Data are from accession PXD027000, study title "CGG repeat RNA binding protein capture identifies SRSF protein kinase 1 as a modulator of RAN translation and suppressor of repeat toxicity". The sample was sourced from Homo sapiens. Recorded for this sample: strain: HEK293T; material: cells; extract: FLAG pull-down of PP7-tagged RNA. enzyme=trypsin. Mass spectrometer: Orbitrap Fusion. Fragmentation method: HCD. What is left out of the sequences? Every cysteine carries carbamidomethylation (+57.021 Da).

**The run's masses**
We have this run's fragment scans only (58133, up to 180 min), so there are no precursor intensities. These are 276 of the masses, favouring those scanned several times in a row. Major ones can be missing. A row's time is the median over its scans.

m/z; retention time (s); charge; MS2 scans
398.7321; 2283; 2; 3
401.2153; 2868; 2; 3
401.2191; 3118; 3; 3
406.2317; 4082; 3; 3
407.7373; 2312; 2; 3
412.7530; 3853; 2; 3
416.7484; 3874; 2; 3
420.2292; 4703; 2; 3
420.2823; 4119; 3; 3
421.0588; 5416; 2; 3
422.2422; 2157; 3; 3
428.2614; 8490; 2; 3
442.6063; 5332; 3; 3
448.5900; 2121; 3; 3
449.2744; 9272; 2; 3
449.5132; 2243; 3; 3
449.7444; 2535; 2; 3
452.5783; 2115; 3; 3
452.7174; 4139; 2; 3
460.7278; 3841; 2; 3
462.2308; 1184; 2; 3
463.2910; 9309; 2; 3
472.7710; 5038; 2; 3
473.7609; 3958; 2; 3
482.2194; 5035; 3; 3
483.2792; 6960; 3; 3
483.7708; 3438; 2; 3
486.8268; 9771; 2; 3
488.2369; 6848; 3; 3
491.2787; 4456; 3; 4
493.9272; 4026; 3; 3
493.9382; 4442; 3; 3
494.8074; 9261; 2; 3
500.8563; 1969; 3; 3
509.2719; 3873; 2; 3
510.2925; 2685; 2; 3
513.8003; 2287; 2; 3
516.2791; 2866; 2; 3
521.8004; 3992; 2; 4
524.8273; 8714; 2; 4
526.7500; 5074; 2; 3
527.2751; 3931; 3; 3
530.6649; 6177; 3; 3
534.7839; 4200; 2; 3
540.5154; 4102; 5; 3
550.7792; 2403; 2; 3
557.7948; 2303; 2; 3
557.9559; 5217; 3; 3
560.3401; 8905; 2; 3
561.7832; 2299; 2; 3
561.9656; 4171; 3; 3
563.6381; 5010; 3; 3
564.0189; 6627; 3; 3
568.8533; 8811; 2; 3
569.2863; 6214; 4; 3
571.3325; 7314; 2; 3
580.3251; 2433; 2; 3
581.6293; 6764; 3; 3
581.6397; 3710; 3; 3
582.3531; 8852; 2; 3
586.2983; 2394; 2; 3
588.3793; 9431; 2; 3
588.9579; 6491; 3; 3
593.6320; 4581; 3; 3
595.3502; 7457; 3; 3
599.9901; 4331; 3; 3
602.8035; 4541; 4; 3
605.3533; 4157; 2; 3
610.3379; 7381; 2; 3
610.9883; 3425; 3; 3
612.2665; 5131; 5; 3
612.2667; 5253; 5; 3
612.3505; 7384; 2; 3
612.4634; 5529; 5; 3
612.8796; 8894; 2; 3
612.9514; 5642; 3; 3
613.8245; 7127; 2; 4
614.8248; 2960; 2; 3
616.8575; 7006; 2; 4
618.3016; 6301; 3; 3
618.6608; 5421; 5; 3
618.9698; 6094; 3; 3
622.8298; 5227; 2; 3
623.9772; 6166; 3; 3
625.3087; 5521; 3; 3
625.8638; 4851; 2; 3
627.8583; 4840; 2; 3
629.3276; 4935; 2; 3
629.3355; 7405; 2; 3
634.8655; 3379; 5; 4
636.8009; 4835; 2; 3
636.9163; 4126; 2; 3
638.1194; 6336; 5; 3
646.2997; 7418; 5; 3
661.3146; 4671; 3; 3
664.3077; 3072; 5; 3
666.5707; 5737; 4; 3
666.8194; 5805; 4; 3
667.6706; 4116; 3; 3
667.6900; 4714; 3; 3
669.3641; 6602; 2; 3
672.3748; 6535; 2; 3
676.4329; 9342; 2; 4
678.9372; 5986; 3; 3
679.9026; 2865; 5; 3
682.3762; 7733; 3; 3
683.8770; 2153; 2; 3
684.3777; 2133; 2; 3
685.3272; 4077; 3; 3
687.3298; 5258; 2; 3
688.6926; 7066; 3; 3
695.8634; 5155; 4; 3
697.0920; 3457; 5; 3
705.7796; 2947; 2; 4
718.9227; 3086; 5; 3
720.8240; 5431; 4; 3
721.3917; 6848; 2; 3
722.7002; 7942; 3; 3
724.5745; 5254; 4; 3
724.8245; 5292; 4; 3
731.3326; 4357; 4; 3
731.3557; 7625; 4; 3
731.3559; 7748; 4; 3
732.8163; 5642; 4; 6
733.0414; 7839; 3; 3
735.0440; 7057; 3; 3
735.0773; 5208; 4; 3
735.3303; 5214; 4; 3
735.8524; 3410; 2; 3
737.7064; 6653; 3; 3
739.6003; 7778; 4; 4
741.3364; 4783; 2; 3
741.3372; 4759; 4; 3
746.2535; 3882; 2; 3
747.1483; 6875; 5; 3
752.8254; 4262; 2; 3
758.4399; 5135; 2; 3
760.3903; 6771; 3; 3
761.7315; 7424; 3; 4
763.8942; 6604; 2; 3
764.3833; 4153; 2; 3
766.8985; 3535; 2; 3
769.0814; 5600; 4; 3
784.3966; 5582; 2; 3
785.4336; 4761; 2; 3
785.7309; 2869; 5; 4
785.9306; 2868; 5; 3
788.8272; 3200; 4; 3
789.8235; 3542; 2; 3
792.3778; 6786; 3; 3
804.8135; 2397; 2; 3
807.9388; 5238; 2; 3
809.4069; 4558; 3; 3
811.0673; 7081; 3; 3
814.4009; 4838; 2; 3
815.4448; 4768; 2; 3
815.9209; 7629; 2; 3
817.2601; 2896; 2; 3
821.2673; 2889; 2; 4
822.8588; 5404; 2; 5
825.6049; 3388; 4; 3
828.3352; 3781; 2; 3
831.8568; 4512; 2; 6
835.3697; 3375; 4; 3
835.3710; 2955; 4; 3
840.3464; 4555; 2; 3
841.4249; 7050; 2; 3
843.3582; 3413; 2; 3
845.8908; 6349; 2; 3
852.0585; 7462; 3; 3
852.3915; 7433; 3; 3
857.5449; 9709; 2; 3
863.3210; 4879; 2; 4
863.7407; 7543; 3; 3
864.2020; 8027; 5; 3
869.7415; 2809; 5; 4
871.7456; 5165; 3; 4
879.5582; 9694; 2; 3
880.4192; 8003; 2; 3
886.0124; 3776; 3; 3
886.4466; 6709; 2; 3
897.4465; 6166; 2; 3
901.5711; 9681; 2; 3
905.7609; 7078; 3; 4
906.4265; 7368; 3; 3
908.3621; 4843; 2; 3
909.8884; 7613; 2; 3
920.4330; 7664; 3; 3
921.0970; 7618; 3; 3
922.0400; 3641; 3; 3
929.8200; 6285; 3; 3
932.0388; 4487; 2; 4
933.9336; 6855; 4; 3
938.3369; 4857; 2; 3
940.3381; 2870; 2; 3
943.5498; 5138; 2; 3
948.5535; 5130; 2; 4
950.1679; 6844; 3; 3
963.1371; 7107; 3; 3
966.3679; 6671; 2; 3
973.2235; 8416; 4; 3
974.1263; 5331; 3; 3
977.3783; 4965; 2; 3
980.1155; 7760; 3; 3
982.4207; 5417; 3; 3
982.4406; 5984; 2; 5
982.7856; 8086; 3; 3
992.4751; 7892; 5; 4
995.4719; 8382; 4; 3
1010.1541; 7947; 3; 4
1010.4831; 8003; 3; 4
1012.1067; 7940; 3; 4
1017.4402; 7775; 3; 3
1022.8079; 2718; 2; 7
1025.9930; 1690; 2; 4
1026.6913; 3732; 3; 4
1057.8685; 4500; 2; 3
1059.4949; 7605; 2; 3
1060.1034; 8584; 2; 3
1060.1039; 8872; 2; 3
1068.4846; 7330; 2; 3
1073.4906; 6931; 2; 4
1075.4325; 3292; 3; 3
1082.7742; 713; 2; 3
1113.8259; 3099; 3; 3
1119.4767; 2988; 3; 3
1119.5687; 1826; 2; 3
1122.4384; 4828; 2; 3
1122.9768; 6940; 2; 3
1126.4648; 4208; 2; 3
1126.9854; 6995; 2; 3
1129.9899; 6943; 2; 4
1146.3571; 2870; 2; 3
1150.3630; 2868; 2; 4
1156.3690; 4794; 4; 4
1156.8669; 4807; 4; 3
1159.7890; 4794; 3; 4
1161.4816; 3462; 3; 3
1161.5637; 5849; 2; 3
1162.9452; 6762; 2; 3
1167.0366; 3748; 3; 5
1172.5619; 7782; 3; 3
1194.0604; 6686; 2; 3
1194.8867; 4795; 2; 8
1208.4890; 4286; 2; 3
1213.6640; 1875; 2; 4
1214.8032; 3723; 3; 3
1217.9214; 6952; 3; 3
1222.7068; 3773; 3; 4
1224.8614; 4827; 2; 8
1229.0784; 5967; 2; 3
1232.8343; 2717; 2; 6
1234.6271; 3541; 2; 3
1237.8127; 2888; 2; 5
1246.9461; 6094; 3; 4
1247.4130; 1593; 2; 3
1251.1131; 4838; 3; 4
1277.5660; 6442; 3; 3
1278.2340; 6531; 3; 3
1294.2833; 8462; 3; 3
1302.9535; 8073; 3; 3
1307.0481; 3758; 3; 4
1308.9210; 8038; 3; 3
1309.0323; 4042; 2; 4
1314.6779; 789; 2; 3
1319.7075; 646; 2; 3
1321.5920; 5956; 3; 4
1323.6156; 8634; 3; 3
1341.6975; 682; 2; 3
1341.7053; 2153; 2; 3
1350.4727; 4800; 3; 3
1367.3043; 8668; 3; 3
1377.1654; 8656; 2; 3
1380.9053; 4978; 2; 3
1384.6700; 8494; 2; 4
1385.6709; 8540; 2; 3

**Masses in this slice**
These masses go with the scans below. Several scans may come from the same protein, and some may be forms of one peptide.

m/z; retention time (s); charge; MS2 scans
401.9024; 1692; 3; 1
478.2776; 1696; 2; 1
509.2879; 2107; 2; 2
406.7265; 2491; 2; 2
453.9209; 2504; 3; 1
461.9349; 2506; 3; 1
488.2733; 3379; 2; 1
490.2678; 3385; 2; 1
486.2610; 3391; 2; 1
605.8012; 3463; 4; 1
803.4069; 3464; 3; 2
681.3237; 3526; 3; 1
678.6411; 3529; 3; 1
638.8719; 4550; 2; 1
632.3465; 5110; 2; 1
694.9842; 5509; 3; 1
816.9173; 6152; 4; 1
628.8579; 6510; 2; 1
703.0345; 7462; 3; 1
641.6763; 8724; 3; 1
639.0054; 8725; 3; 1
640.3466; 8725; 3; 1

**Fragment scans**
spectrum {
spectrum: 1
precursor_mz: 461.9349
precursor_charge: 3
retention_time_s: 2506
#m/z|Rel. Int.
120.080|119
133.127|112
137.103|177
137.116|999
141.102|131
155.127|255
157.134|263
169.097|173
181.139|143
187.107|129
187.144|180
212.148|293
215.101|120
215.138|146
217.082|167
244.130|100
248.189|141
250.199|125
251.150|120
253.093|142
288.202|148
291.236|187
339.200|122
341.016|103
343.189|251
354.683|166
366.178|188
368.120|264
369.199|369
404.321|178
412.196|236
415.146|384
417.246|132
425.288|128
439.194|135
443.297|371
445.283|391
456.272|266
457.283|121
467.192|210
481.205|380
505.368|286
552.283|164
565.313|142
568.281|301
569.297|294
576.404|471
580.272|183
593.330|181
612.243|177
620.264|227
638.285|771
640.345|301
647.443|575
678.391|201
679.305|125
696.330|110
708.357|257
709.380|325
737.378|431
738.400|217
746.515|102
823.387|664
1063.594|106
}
Assigned peaks:
137.116,y1-H2O
155.127,y1
291.236,y2
404.321,y3
505.368,y4
576.404,y5
638.285,b6
647.443,y6
746.515,y7
1063.594,y10
Shortlist:
1) K(+8)SPDSDVAATLK(+8)K(+8)	high, 99%
Source protein: Eukaryotic translation initiation factor 5B (EIF5B, O60841)

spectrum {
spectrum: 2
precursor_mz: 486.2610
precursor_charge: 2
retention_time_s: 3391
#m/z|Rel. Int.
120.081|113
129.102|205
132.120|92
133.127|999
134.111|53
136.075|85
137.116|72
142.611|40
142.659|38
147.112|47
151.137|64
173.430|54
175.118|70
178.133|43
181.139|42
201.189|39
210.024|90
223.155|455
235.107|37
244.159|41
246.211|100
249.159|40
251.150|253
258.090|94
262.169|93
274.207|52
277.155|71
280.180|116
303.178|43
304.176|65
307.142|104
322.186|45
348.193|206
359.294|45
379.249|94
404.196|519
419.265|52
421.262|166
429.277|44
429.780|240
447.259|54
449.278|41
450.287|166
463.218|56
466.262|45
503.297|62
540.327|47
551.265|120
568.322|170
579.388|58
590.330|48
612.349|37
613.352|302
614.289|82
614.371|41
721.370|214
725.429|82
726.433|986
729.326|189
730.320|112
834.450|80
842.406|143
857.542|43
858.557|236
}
Assigned peaks:
120.081,F immonium
129.102,y1-H2O
147.112,y1
223.155,a2
251.150,b2
304.176,b3-H2O
307.142,y2
322.186,b3
404.196,y3
421.262,b4
540.327,a5
551.265,y4
568.322,b5
721.370,y6
834.450,y7
Shortlist:
1) HIAVFPCK	high, 99%
Source protein: Eukaryotic translation initiation factor 5B (EIF5B, O60841)

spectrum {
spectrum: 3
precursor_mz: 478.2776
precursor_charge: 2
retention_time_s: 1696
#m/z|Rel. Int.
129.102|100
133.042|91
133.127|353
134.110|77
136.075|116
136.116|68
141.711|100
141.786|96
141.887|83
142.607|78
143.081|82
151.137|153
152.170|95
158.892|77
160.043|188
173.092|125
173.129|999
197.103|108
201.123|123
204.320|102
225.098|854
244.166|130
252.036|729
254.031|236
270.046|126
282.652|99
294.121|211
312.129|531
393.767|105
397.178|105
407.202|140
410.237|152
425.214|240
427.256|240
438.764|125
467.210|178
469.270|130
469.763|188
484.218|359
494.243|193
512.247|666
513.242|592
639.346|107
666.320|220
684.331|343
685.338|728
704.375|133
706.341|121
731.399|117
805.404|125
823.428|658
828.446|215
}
Assigned peaks:
133.042,C(cam) immonium
133.127,y1-H2O
134.110,y1-NH3
151.137,y1
410.237,y3
469.270,p-H2O++
469.763,p-NH3++
706.341,b6
805.404,b7
823.428,y7
Shortlist:
1) K(+4)GQEVCVK(+4)	low, 55%
Source protein: Eukaryotic translation initiation factor 5B (EIF5B, O60841), if the peptide is right

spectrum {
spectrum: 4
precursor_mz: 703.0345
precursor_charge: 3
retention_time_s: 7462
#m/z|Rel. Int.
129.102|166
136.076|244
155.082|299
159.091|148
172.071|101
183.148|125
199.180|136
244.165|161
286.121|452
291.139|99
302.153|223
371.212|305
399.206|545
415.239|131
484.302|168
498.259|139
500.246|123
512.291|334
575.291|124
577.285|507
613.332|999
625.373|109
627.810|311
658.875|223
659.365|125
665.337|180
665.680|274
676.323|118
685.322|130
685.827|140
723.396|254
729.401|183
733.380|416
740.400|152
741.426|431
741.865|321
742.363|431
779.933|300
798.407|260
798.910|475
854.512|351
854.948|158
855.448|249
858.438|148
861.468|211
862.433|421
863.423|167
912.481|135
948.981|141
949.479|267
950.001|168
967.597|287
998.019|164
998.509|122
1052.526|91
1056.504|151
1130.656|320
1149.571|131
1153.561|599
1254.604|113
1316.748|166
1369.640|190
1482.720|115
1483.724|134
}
Assigned peaks:
183.148,a2
286.121,int(PGM)
302.153,int(GML)
371.212,a4
399.206,b4
415.239,int(GMLI)
500.246,y8++
512.291,b5
577.285,y10++
625.373,b6
627.810,y11++
665.337,y18+++
676.323,y12-H2O++
685.322,y12++
685.827,y12++ iso1
733.380,y6
741.865,y13++
742.363,y13++ iso1
798.407,y14++
798.910,y14++ iso1
854.948,y15++
855.448,y15++ iso1
862.433,y7
948.981,y17++
949.479,y17++ iso1
1056.504,y9
1153.561,y10
1254.604,y11
1369.640,y12
1482.720,y13
1483.724,y13 iso1
Shortlist:
1) IPGMLIIDTPGHESFSNLR(+10)	high, 99%
Source protein: Eukaryotic translation initiation factor 5B (EIF5B, O60841)

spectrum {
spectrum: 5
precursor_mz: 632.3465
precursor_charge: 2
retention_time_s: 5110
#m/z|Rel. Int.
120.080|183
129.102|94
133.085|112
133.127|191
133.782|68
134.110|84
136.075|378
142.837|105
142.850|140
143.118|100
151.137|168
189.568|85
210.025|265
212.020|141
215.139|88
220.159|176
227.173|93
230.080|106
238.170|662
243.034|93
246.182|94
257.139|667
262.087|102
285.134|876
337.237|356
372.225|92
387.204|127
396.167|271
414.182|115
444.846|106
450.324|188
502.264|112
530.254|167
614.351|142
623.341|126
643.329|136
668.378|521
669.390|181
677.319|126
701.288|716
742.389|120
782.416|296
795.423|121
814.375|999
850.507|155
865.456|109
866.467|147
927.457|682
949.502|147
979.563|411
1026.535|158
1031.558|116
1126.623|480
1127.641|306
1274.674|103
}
Assigned peaks:
120.080,F immonium
133.127,y1-H2O
134.110,y1-NH3
151.137,y1
220.159,y2-H2O
227.173,int(IL)
238.170,y2
257.139,a2
285.134,b2
337.237,y3
396.167,b3-H2O
414.182,b3
450.324,y4
623.341,p-H2O++
701.288,b6
814.375,b7
850.507,y8
927.457,b8
979.563,y9
1026.535,b9
1126.623,y10
Shortlist:
1) HFEATDILVSK(+4)	high, 99%
Source protein: Eukaryotic translation initiation factor 5B (EIF5B, O60841)

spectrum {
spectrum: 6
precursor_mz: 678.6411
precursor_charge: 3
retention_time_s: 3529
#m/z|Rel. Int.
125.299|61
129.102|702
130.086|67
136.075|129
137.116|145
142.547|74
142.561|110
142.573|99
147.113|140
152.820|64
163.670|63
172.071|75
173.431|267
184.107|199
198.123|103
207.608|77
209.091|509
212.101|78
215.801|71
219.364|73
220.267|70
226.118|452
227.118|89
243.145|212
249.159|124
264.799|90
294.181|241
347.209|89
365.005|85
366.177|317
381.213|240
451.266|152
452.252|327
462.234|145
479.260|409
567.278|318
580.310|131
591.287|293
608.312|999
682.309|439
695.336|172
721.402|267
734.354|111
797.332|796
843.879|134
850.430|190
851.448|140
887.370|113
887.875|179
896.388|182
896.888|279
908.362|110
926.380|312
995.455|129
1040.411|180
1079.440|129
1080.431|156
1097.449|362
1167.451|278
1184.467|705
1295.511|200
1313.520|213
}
Assigned peaks:
129.102,y1-H2O
130.086,y1-NH3
147.113,y1
172.071,int(GN)
184.107,int(PN-CO)
212.101,int(PN)
226.118,b2-NH3
243.145,b2
294.181,y2
366.177,int(PGPN)
381.213,y3
452.252,y4
479.260,int(PGPNI)
567.278,y5
591.287,b6-NH3
608.312,b6
682.309,y6
721.402,b7
797.332,y7
850.430,b8
887.370,y17-H2O++
887.875,y17-NH3++
896.388,y17++
896.888,y17++ iso1
908.362,y8-H2O
926.380,y8
1040.411,y9
1079.440,y10-H2O
1080.431,y10-NH3
1097.449,y10
1167.451,y11-NH3
1184.467,y11
1295.511,y12-H2O
1313.520,y12
Shortlist:
1) NKPGPNIESGNEDDDASFK	high, 99%
Source protein: Eukaryotic translation initiation factor 5B (EIF5B, O60841)

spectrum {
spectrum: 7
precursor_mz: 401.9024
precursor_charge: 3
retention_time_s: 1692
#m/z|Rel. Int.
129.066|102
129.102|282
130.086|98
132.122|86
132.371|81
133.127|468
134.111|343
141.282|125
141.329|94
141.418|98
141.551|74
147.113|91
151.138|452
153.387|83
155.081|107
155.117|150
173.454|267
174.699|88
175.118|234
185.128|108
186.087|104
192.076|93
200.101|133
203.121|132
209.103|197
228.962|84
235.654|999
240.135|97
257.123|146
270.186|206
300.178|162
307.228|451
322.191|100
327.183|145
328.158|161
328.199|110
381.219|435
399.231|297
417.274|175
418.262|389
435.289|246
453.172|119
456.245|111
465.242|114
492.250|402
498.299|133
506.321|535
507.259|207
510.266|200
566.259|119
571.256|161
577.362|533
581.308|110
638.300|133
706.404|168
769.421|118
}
Assigned peaks:
133.127,y1-H2O
134.111,y1-NH3
151.138,y1
257.123,int(AQG)
270.186,b2
307.228,y3
381.219,b3-H2O
399.231,b3
417.274,y4-H2O
418.262,y4-NH3
435.289,y4
498.299,b4
506.321,y5
577.362,y6
706.404,y7
769.421,b7
Shortlist:
1) HK(+4)EVEAAQGVK(+4)	high, 99%
Source protein: Eukaryotic translation initiation factor 5B (EIF5B, O60841)

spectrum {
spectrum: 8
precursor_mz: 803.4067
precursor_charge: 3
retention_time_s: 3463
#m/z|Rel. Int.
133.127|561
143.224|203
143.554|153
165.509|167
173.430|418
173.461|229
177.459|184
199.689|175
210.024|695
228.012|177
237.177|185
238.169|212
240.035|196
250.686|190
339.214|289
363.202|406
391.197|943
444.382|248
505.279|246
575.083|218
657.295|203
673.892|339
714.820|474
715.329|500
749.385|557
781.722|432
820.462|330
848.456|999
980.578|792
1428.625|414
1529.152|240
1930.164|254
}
Assigned peaks:
133.127,y1-H2O
238.169,y2
339.214,y3
657.295,y11-H2O++
714.820,y12++
749.385,b7
820.462,a8
848.456,b8
980.578,b9
1428.625,y12
Shortlist:
1) ADR(+6)ETVAVK(+4)PTENNEEEFTSK(+4)	fairly high, 90%
Source protein: Eukaryotic translation initiation factor 5B (EIF5B, O60841)

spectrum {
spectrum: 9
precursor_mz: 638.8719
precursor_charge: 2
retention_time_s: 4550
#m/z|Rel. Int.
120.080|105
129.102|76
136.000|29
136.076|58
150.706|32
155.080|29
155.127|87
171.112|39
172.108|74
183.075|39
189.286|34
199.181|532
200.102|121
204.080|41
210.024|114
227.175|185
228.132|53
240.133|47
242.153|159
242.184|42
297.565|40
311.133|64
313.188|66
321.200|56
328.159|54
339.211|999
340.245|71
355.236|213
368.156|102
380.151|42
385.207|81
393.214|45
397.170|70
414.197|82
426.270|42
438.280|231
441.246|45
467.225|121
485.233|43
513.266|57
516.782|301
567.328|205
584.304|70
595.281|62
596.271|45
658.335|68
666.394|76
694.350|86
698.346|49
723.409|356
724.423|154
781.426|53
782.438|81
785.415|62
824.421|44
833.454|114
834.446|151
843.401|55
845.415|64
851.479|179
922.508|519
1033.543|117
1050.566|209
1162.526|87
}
Assigned peaks:
155.127,y1
172.108,int(QA-CO)
199.181,a2
200.102,int(QA)
227.175,b2
313.188,int(LQA)
321.200,y3-H2O
328.159,int(QAQ)
339.211,y3
355.236,b3
385.207,int(GVEV)
414.197,int(QGVE)
426.270,b4
438.280,y4
441.246,int(LQAQ)
516.782,y10-H2O++
567.328,y5
666.394,y6
723.409,y7
833.454,y8-H2O
834.446,y8-NH3
851.479,y8
922.508,y9
1033.543,y10-NH3
1050.566,y10
Shortlist:
1) LLQAQGVEVPSK(+8)	high, 99%
Source protein: Eukaryotic translation initiation factor 5B (EIF5B, O60841)

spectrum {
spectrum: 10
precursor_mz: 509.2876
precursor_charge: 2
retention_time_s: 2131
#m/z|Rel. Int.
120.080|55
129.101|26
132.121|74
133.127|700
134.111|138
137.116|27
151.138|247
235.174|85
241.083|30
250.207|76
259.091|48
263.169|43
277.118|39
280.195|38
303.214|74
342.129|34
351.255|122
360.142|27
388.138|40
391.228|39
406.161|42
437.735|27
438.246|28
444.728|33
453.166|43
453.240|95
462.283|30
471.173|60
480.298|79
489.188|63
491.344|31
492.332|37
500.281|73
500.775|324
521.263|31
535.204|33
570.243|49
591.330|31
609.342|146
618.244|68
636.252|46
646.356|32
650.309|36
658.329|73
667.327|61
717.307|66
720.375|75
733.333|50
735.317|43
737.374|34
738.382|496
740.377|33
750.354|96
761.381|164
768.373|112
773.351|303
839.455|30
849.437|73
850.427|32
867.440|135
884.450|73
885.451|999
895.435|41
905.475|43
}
Assigned peaks:
120.080,F immonium
133.127,y1-H2O
134.111,y1-NH3
151.138,y1
241.083,int(EE-H2O)
250.207,y2
259.091,int(EE)
263.169,b2-NH3
277.118,int(FE)
280.195,b2
342.129,int(EET-H2O)
351.255,y3
360.142,int(EET)
388.138,int(EEE)
391.228,b3-H2O
406.161,int(FEE)
462.283,y4-H2O
480.298,y4
500.281,p-H2O++
500.775,p-NH3++
535.204,int(FEEE)
591.330,y5-H2O
609.342,y5
667.327,b5
720.375,y6-H2O
738.382,y6
740.377,a6
750.354,b6-H2O
768.373,b6
849.437,b7-H2O
867.440,b7
885.451,y7
Shortlist:
1) K(+4)FEEETVK(+4)	high, 99%
Source protein: Eukaryotic translation initiation factor 5B (EIF5B, O60841)

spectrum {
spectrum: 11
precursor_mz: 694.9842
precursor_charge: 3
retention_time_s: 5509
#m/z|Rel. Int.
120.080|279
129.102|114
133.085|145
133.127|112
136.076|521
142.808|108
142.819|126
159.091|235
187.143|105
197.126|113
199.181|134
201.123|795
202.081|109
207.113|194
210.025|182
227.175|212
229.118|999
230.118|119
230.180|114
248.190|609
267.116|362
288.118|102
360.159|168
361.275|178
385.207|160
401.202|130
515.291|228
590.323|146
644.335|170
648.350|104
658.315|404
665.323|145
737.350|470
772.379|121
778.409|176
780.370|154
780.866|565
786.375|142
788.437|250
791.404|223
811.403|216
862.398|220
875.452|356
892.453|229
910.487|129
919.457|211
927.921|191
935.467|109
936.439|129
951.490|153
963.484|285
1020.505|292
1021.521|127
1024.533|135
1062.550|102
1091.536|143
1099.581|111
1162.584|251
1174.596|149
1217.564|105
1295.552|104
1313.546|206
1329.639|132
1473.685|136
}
Assigned peaks:
120.080,F immonium
133.127,y1-H2O
136.076,Y immonium
201.123,a2
229.118,b2
230.180,y2-H2O
248.190,y2
360.159,b3
361.275,y3
665.323,y11++
737.350,y13++
780.866,y14++
862.398,y15++
927.921,y16++
1099.581,y9
1329.639,y11
1473.685,y13
Shortlist:
1) VEMYSGSDDDDDFNK(+4)LPK(+4)	fairly high, 90%
Source protein: Eukaryotic translation initiation factor 5B (EIF5B, O60841)

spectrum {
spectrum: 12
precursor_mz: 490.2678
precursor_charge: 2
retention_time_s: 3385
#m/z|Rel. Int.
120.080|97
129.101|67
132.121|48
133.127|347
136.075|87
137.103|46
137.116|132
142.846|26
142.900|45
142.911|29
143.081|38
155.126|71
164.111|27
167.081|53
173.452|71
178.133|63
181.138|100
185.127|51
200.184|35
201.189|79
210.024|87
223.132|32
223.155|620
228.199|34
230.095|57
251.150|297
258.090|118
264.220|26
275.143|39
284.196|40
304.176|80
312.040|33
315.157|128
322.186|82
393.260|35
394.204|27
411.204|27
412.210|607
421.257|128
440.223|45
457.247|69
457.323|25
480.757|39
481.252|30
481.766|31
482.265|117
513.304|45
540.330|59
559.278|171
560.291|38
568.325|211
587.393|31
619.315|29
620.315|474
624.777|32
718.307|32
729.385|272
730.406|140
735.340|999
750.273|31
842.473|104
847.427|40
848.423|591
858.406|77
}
Compared with scan 2, the neutral mass is about 8.01 Da heavier. Recurring here: scan 2's b2, b3, b4 and b5. Shifted by that mass: that scan's y1 to 155.126, y2 to 315.157, y3 to 412.210, y4 to 559.278, y6 to 729.385.
Assigned peaks:
120.080,F immonium
137.116,y1-H2O
155.126,y1
223.155,a2
251.150,b2
284.196,int(IAV)
304.176,b3-H2O
315.157,y2
322.186,b3
393.260,a4
412.210,y3
421.257,b4
540.330,a5
559.278,y4
568.325,b5
729.385,y6
842.473,y7
Shortlist:
1) HIAVFPCK(+8)	high, 99%
Source protein: Eukaryotic translation initiation factor 5B (EIF5B, O60841)

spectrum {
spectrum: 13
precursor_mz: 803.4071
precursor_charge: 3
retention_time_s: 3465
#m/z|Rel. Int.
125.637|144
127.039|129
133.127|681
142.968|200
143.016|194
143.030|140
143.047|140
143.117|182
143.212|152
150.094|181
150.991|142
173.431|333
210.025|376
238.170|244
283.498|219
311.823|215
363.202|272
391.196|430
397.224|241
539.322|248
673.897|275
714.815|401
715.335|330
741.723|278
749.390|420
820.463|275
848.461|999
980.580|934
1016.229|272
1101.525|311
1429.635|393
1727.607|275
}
Same precursor as scan 8 and at about the same time. Recurring here: scan 8's b7, b8, b9 and y2.
Assigned peaks:
133.127,y1-H2O
238.170,y2
539.322,b10++
749.390,b7
820.463,a8
848.461,b8
980.580,b9
Shortlist:
1) ADR(+6)ETVAVK(+4)PTENNEEEFTSK(+4)	fairly high, 90%
Source protein: Eukaryotic translation initiation factor 5B (EIF5B, O60841)

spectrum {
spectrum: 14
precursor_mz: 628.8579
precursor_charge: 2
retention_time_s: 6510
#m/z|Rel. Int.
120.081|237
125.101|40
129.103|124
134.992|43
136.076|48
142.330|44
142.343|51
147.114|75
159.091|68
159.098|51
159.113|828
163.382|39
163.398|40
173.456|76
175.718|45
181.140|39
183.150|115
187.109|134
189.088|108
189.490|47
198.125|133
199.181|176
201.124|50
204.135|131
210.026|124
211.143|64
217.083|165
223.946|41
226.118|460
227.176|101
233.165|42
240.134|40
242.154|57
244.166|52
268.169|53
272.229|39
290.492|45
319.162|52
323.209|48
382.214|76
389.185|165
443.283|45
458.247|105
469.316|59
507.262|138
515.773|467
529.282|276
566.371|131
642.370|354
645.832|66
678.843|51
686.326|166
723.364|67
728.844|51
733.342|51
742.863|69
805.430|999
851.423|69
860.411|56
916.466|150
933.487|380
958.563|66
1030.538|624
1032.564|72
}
Assigned peaks:
120.081,F immonium
136.076,Y immonium
181.140,y1
183.150,int(LP-CO)
198.125,int(PQ-CO)
199.181,a2
211.143,int(LP)
226.118,int(PQ)
227.176,b2
268.169,y2
382.214,y3
389.185,int(PQY)
458.247,y7-H2O++
507.262,y8-NH3++
515.773,y8++
529.282,y4
642.370,y5
805.430,y6
916.466,y7-NH3
933.487,y7
1030.538,y8
Shortlist:
1) ILPQYIFNSR(+6)	high, 99%
Source protein: Eukaryotic translation initiation factor 5B (EIF5B, O60841)

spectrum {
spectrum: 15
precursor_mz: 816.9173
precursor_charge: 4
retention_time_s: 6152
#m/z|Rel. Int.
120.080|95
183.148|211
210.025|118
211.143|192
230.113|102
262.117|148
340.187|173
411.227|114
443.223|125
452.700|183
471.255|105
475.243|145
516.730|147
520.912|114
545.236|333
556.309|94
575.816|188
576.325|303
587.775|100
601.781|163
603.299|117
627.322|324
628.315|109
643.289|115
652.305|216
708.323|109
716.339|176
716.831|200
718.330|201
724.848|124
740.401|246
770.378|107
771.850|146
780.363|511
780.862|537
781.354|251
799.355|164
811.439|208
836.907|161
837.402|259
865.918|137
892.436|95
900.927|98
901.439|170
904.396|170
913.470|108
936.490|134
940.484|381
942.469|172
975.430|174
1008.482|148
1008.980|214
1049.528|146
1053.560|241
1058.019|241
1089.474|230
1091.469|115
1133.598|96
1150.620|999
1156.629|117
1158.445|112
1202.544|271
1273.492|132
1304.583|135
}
Assigned peaks:
183.148,int(PL-CO)
211.143,int(PL)
230.113,int(TQ)
340.187,int(PLE)
411.227,int(PLEA)
452.700,b8++
471.255,int(ITQQ)
475.243,b4
516.730,b10++
545.236,b11++
575.816,y10++
601.781,b12++
603.299,b5
627.322,y5
652.305,b13++
716.339,b14++
718.330,b6
740.401,y6
771.850,b15-NH3++
780.363,b15++
780.862,b15++ iso1
811.439,y7
836.907,b16++
837.402,b16++ iso1
892.436,b18-NH3++
900.927,b18++
904.396,b8
940.484,y8
942.469,b19-H2O++
975.430,b9
1008.482,b20++
1008.980,b20++ iso1
1053.560,y9
1058.019,b21++
1089.474,b11
1133.598,y10-NH3
1150.620,y10
1202.544,b12
Shortlist:
1) HTHVQDGEAGGITQQIGATNVPLEAINEQTK(+8)	high, 99%
Source protein: Eukaryotic translation initiation factor 5B (EIF5B, O60841)

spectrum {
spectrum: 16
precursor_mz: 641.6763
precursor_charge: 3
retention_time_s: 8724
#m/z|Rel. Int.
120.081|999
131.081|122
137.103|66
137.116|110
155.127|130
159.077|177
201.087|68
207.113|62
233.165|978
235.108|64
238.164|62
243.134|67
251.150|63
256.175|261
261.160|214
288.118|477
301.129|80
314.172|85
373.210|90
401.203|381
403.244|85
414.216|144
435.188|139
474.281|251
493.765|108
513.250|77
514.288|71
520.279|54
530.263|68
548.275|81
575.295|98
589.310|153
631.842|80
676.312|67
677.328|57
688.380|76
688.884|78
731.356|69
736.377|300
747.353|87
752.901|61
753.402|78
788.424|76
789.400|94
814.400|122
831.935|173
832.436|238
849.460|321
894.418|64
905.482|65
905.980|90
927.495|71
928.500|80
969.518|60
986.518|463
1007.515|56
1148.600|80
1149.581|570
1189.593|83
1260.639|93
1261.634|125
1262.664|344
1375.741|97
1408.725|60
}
Assigned peaks:
120.081,F immonium
131.081,int(SA-CO)
137.116,y1-H2O
155.127,y1
159.077,int(SA)
201.087,int(AE)
207.113,int(FS-CO)
233.165,a2
235.108,int(FS)
238.164,y2-H2O
243.134,int(EI)
251.150,int(HL)
256.175,y2
261.160,b2
288.118,int(SAE)
301.129,int(YH)
314.172,int(AEI)
401.203,int(SAEI)
403.244,y3
414.216,int(IYH)
435.188,int(FSAE)
474.281,y4
493.765,y8++
513.250,int(HLFD)
520.279,a5
530.263,b5-H2O
548.275,b5
575.295,y9++
589.310,y5
631.842,y10++
688.380,y11++
688.884,y11++ iso1
736.377,y6
752.901,y12++
753.402,y12++ iso1
788.424,y13++
831.935,y14++
832.436,y7-NH3
849.460,y7
905.482,y15++
905.980,y15++ iso1
986.518,y8
1149.581,y9
1262.664,y10
1375.741,y11
Shortlist:
1) IFSAEIIYHLFDAFTK(+8)	high, 99%
Source protein: Eukaryotic translation initiation factor 5B (EIF5B, O60841)

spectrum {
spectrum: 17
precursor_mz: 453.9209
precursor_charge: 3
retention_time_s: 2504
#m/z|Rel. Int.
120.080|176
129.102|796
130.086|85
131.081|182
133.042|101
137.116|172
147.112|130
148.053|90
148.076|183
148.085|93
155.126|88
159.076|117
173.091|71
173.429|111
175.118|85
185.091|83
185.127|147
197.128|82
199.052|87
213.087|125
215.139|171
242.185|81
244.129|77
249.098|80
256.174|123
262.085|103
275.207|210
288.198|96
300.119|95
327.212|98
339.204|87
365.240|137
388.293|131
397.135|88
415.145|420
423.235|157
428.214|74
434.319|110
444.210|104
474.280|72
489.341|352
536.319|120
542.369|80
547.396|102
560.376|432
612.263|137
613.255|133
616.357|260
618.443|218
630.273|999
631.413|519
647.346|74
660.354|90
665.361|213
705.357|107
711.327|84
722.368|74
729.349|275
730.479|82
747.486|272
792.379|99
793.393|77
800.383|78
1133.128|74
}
Assigned peaks:
129.102,y1-H2O
130.086,y1-NH3
147.112,y1
244.129,int(AAT)
275.207,y2
300.119,int(SPD)
388.293,y3
415.145,int(PDSD)
428.214,b4
489.341,y4
542.369,y5-H2O
560.376,y5
612.263,b6-H2O
613.255,b6-NH3
630.273,b6
631.413,y6
711.327,b7-H2O
729.349,b7
730.479,y7
800.383,b8
Shortlist:
1) KSPDSDVAATLKK	high, 99%
Source protein: Eukaryotic translation initiation factor 5B (EIF5B, O60841)

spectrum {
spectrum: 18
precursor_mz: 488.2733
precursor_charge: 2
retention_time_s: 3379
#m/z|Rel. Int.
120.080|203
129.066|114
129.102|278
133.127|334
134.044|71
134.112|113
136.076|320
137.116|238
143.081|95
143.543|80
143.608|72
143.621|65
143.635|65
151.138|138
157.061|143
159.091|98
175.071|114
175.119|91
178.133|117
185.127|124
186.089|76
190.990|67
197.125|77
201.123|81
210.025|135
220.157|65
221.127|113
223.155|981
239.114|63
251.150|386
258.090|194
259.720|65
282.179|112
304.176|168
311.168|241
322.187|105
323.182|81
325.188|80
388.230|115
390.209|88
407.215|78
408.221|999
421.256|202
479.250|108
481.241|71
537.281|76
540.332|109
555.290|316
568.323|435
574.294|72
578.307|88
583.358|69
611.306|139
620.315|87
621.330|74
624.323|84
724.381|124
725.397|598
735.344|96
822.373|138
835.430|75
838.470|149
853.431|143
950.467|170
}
Against scan 2, this peptide measures about 4.02 Da heavier. Recurring here: scan 2's b2, b3, b4 and b5. Shifted by that mass: that scan's y1 to 151.138, y2 to 311.168, y3 to 408.221, y4 to 555.290, y6 to 725.397.
Assigned peaks:
120.080,F immonium
133.127,y1-H2O
134.112,y1-NH3
151.138,y1
185.127,int(IA)
223.155,a2
251.150,b2
258.090,int(PC)
304.176,b3-H2O
311.168,y2
322.187,b3
390.209,y3-H2O
408.221,y3
421.256,b4
537.281,y4-H2O
540.332,a5
555.290,y4
568.323,b5
725.397,y6
Shortlist:
1) HIAVFPCK(+4)	high, 99%
Source protein: Eukaryotic translation initiation factor 5B (EIF5B, O60841)

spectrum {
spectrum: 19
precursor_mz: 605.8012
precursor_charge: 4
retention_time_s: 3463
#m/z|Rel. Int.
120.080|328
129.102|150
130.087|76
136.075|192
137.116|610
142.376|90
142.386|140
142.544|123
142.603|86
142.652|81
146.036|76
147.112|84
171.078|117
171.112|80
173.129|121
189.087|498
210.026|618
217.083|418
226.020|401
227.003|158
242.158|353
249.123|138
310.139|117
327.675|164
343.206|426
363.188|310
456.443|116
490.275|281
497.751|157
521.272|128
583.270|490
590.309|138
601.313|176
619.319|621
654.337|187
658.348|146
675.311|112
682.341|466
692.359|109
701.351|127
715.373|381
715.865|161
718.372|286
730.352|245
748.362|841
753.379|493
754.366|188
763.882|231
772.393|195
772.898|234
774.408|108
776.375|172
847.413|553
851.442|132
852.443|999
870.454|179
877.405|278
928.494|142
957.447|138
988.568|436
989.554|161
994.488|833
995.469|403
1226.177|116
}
Assigned peaks:
120.080,F immonium
137.116,y1-H2O
171.078,int(TS-H2O)
171.112,int(VA)
189.087,int(TS)
242.158,y2
249.123,int(FT)
343.206,y3
490.275,y4
583.270,b5
601.313,y5-H2O
619.319,y5
658.348,b12++
682.341,b6
715.373,b13++
730.352,y6-H2O
748.362,y6
753.379,b7
763.882,b14-NH3++
772.393,b14++
772.898,b14++ iso1
852.443,b8
877.405,y7
957.447,b17-NH3++
988.568,b9
Shortlist:
1) ADR(+10)ETVAVK(+8)PTENNEEEFTSK(+8)	high, 99%
Source protein: Eukaryotic translation initiation factor 5B (EIF5B, O60841)

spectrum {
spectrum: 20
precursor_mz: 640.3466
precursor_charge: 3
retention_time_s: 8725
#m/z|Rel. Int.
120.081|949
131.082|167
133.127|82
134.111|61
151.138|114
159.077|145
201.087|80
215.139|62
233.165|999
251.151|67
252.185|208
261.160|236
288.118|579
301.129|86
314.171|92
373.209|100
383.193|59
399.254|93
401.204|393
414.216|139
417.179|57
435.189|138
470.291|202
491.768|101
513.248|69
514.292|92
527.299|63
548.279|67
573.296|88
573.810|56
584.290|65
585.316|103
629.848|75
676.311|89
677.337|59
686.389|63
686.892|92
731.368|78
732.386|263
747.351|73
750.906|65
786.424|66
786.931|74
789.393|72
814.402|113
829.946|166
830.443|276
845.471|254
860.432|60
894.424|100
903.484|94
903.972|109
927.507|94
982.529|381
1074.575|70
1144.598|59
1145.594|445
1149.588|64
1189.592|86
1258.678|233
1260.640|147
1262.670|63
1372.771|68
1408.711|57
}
Relative to scan 16, the neutral mass is about 3.99 Da lighter. Recurring here: scan 16's b2. Moved by the same mass: scan 16's y1 to 151.138, y2 to 252.185, y3 to 399.254, y4 to 470.291, y5 to 585.316.
Assigned peaks:
120.081,F immonium
131.082,int(SA-CO)
133.127,y1-H2O
134.111,y1-NH3
151.138,y1
159.077,int(SA)
201.087,int(AE)
233.165,a2
251.151,int(HL)
252.185,y2
261.160,b2
288.118,int(SAE)
301.129,int(YH)
314.171,int(AEI)
399.254,y3
401.204,int(SAEI)
414.216,int(IYH)
435.189,int(FSAE)
470.291,y4
491.768,y8++
513.248,int(HLFD)
527.299,int(IIYH)
573.296,y9++
585.316,y5
629.848,y10++
686.389,y11++
686.892,y11++ iso1
732.386,y6
750.906,y12++
786.424,y13++
786.931,y13++ iso1
829.946,y14++
830.443,y14++ iso1
845.471,y7
982.529,y8
1145.594,y9
1258.678,y10
Shortlist:
1) IFSAEIIYHLFDAFTK(+4)	high, 99%
Source protein: Eukaryotic translation initiation factor 5B (EIF5B, O60841)

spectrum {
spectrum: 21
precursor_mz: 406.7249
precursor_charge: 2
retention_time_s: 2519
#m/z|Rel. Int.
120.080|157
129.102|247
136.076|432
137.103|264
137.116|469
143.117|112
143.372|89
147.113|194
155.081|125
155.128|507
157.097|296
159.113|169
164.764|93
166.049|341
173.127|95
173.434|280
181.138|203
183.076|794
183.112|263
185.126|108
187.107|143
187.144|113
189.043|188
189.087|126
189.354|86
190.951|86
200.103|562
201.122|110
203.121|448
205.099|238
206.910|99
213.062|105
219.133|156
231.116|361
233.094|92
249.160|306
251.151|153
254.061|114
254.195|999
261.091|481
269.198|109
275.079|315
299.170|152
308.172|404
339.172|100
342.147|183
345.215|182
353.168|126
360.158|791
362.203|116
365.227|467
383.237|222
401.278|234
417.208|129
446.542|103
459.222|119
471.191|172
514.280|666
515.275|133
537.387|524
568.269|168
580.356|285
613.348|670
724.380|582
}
Assigned peaks:
137.116,y1-H2O
155.128,y1
183.076,b2-NH3
200.103,b2
254.195,y2
299.170,b3
342.147,int(VME-H2O)
360.158,int(VME)
362.203,y6-H2O++
365.227,y3-H2O
383.237,y3
514.280,y4
613.348,y5
724.380,y6-NH3
Shortlist:
1) AQVMEVK(+8)	high, 99%
Source protein: Eukaryotic translation initiation factor 5B (EIF5B, O60841)

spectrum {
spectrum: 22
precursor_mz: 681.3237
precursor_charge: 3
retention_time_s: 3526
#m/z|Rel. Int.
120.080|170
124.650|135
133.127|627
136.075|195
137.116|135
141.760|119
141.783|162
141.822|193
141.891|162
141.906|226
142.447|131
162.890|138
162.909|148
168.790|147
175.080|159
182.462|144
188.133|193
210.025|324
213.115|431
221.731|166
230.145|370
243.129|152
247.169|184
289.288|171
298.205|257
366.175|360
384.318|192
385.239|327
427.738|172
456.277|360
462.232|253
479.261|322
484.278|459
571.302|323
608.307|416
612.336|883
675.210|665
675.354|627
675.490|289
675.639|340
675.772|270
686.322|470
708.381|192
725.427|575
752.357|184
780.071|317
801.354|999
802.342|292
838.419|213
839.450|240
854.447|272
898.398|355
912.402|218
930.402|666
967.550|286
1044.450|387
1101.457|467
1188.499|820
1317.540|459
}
Assigned peaks:
120.080,F immonium
133.127,y1-H2O
230.145,b2-NH3
247.169,b2
298.205,y2
366.175,int(PGPN)
385.239,y3
427.738,b8++
456.277,y4
479.261,int(PGPNI)
571.302,y5
608.307,int(PGPNIE)
612.336,b6
675.639,p-NH3+++
686.322,y6
725.427,b7
801.354,y7
898.398,y17++
912.402,y8-H2O
930.402,y8
1044.450,y9
1101.457,y10
1188.499,y11
1317.540,y12
Shortlist:
1) NK(+4)PGPNIESGNEDDDASFK(+4)	high, 99%
Source protein: Eukaryotic translation initiation factor 5B (EIF5B, O60841)

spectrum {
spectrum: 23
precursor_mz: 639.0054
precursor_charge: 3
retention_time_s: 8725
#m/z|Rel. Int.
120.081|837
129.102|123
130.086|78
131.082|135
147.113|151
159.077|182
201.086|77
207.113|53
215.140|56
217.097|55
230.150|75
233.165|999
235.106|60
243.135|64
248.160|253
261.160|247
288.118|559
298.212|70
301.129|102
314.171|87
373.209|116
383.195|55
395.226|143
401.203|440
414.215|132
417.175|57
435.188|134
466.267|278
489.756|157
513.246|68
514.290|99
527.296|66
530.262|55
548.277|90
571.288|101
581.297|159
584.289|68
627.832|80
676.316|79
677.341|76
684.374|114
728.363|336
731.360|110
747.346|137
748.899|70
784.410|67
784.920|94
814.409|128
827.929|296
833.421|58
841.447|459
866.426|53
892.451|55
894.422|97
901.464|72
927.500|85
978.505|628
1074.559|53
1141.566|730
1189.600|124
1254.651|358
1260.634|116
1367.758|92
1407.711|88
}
Compared with scan 20, the neutral mass is about 4.02 Da lighter. Shared peaks include that scan's b2. Moved by the same mass: that scan's y1 to 147.113, y2 to 248.160, y3 to 395.226, y4 to 466.267, y5 to 581.297.
Assigned peaks:
120.081,F immonium
129.102,y1-H2O
130.086,y1-NH3
131.082,int(SA-CO)
147.113,y1
159.077,int(SA)
201.086,int(AE)
207.113,int(FS-CO)
215.140,int(EI-CO)
217.097,int(FS-H2O)
230.150,y2-H2O
233.165,a2
235.106,int(FS)
243.135,int(EI)
248.160,y2
261.160,b2
288.118,int(SAE)
301.129,int(YH)
314.171,int(AEI)
395.226,y3
401.203,int(SAEI)
414.215,int(IYH)
435.188,int(FSAE)
466.267,y4
489.756,y8++
513.246,int(HLFD)
527.296,int(IIYH)
530.262,b5-H2O
548.277,b5
571.288,y9++
581.297,y5
627.832,y10++
684.374,y11++
728.363,y6
748.899,y12++
784.410,y13++
827.929,y14++
841.447,y7
892.451,y15-H2O++
901.464,y15++
978.505,y8
1074.559,b9
1141.566,y9
1254.651,y10
Shortlist:
1) IFSAEIIYHLFDAFTK	high, 99%
Source protein: Eukaryotic translation initiation factor 5B (EIF5B, O60841)

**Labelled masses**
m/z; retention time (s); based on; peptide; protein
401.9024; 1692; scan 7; HK(+4)EVEAAQGVK(+4); EIF5B
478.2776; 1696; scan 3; K(+4)GQEVCVK(+4) (uncertain); EIF5B, if the peptide is right
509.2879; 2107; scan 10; K(+4)FEEETVK(+4); EIF5B
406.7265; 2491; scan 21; AQVMEVK(+8); EIF5B
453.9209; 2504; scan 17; KSPDSDVAATLKK; EIF5B
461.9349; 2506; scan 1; K(+8)SPDSDVAATLK(+8)K(+8); EIF5B
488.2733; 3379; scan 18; HIAVFPCK(+4); EIF5B
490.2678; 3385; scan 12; HIAVFPCK(+8); EIF5B
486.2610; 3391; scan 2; HIAVFPCK; EIF5B
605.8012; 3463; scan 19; ADR(+10)ETVAVK(+8)PTENNEEEFTSK(+8); EIF5B
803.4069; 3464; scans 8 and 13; ADR(+6)ETVAVK(+4)PTENNEEEFTSK(+4); EIF5B
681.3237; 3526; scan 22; NK(+4)PGPNIESGNEDDDASFK(+4); EIF5B
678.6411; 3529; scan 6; NKPGPNIESGNEDDDASFK; EIF5B
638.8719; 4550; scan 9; LLQAQGVEVPSK(+8); EIF5B
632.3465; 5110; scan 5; HFEATDILVSK(+4); EIF5B
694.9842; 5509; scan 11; VEMYSGSDDDDDFNK(+4)LPK(+4); EIF5B
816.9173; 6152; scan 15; HTHVQDGEAGGITQQIGATNVPLEAINEQTK(+8); EIF5B
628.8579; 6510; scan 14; ILPQYIFNSR(+6); EIF5B
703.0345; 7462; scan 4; IPGMLIIDTPGHESFSNLR(+10); EIF5B
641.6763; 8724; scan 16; IFSAEIIYHLFDAFTK(+8); EIF5B
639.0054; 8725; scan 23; IFSAEIIYHLFDAFTK; EIF5B
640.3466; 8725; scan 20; IFSAEIIYHLFDAFTK(+4); EIF5B

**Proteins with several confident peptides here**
- Scans 1, 2, 4, 5, 6, 7, 8, 9, 10, 11, 12, 13, 14, 15, 16, 17, 18, 19, 20, 21, 22 and 23: 14 peptides of Eukaryotic translation initiation factor 5B (EIF5B, O60841). These scans cover residues 74-94, 131-148, 206-224, 275-282, 425-436, 653-683, 695-713, 766-778, 858-864, 922-932, 1056-1071, 1086-1093, 1096-1105 and 1175-1185 of its 1220 residues. Scan 3 may belong here too.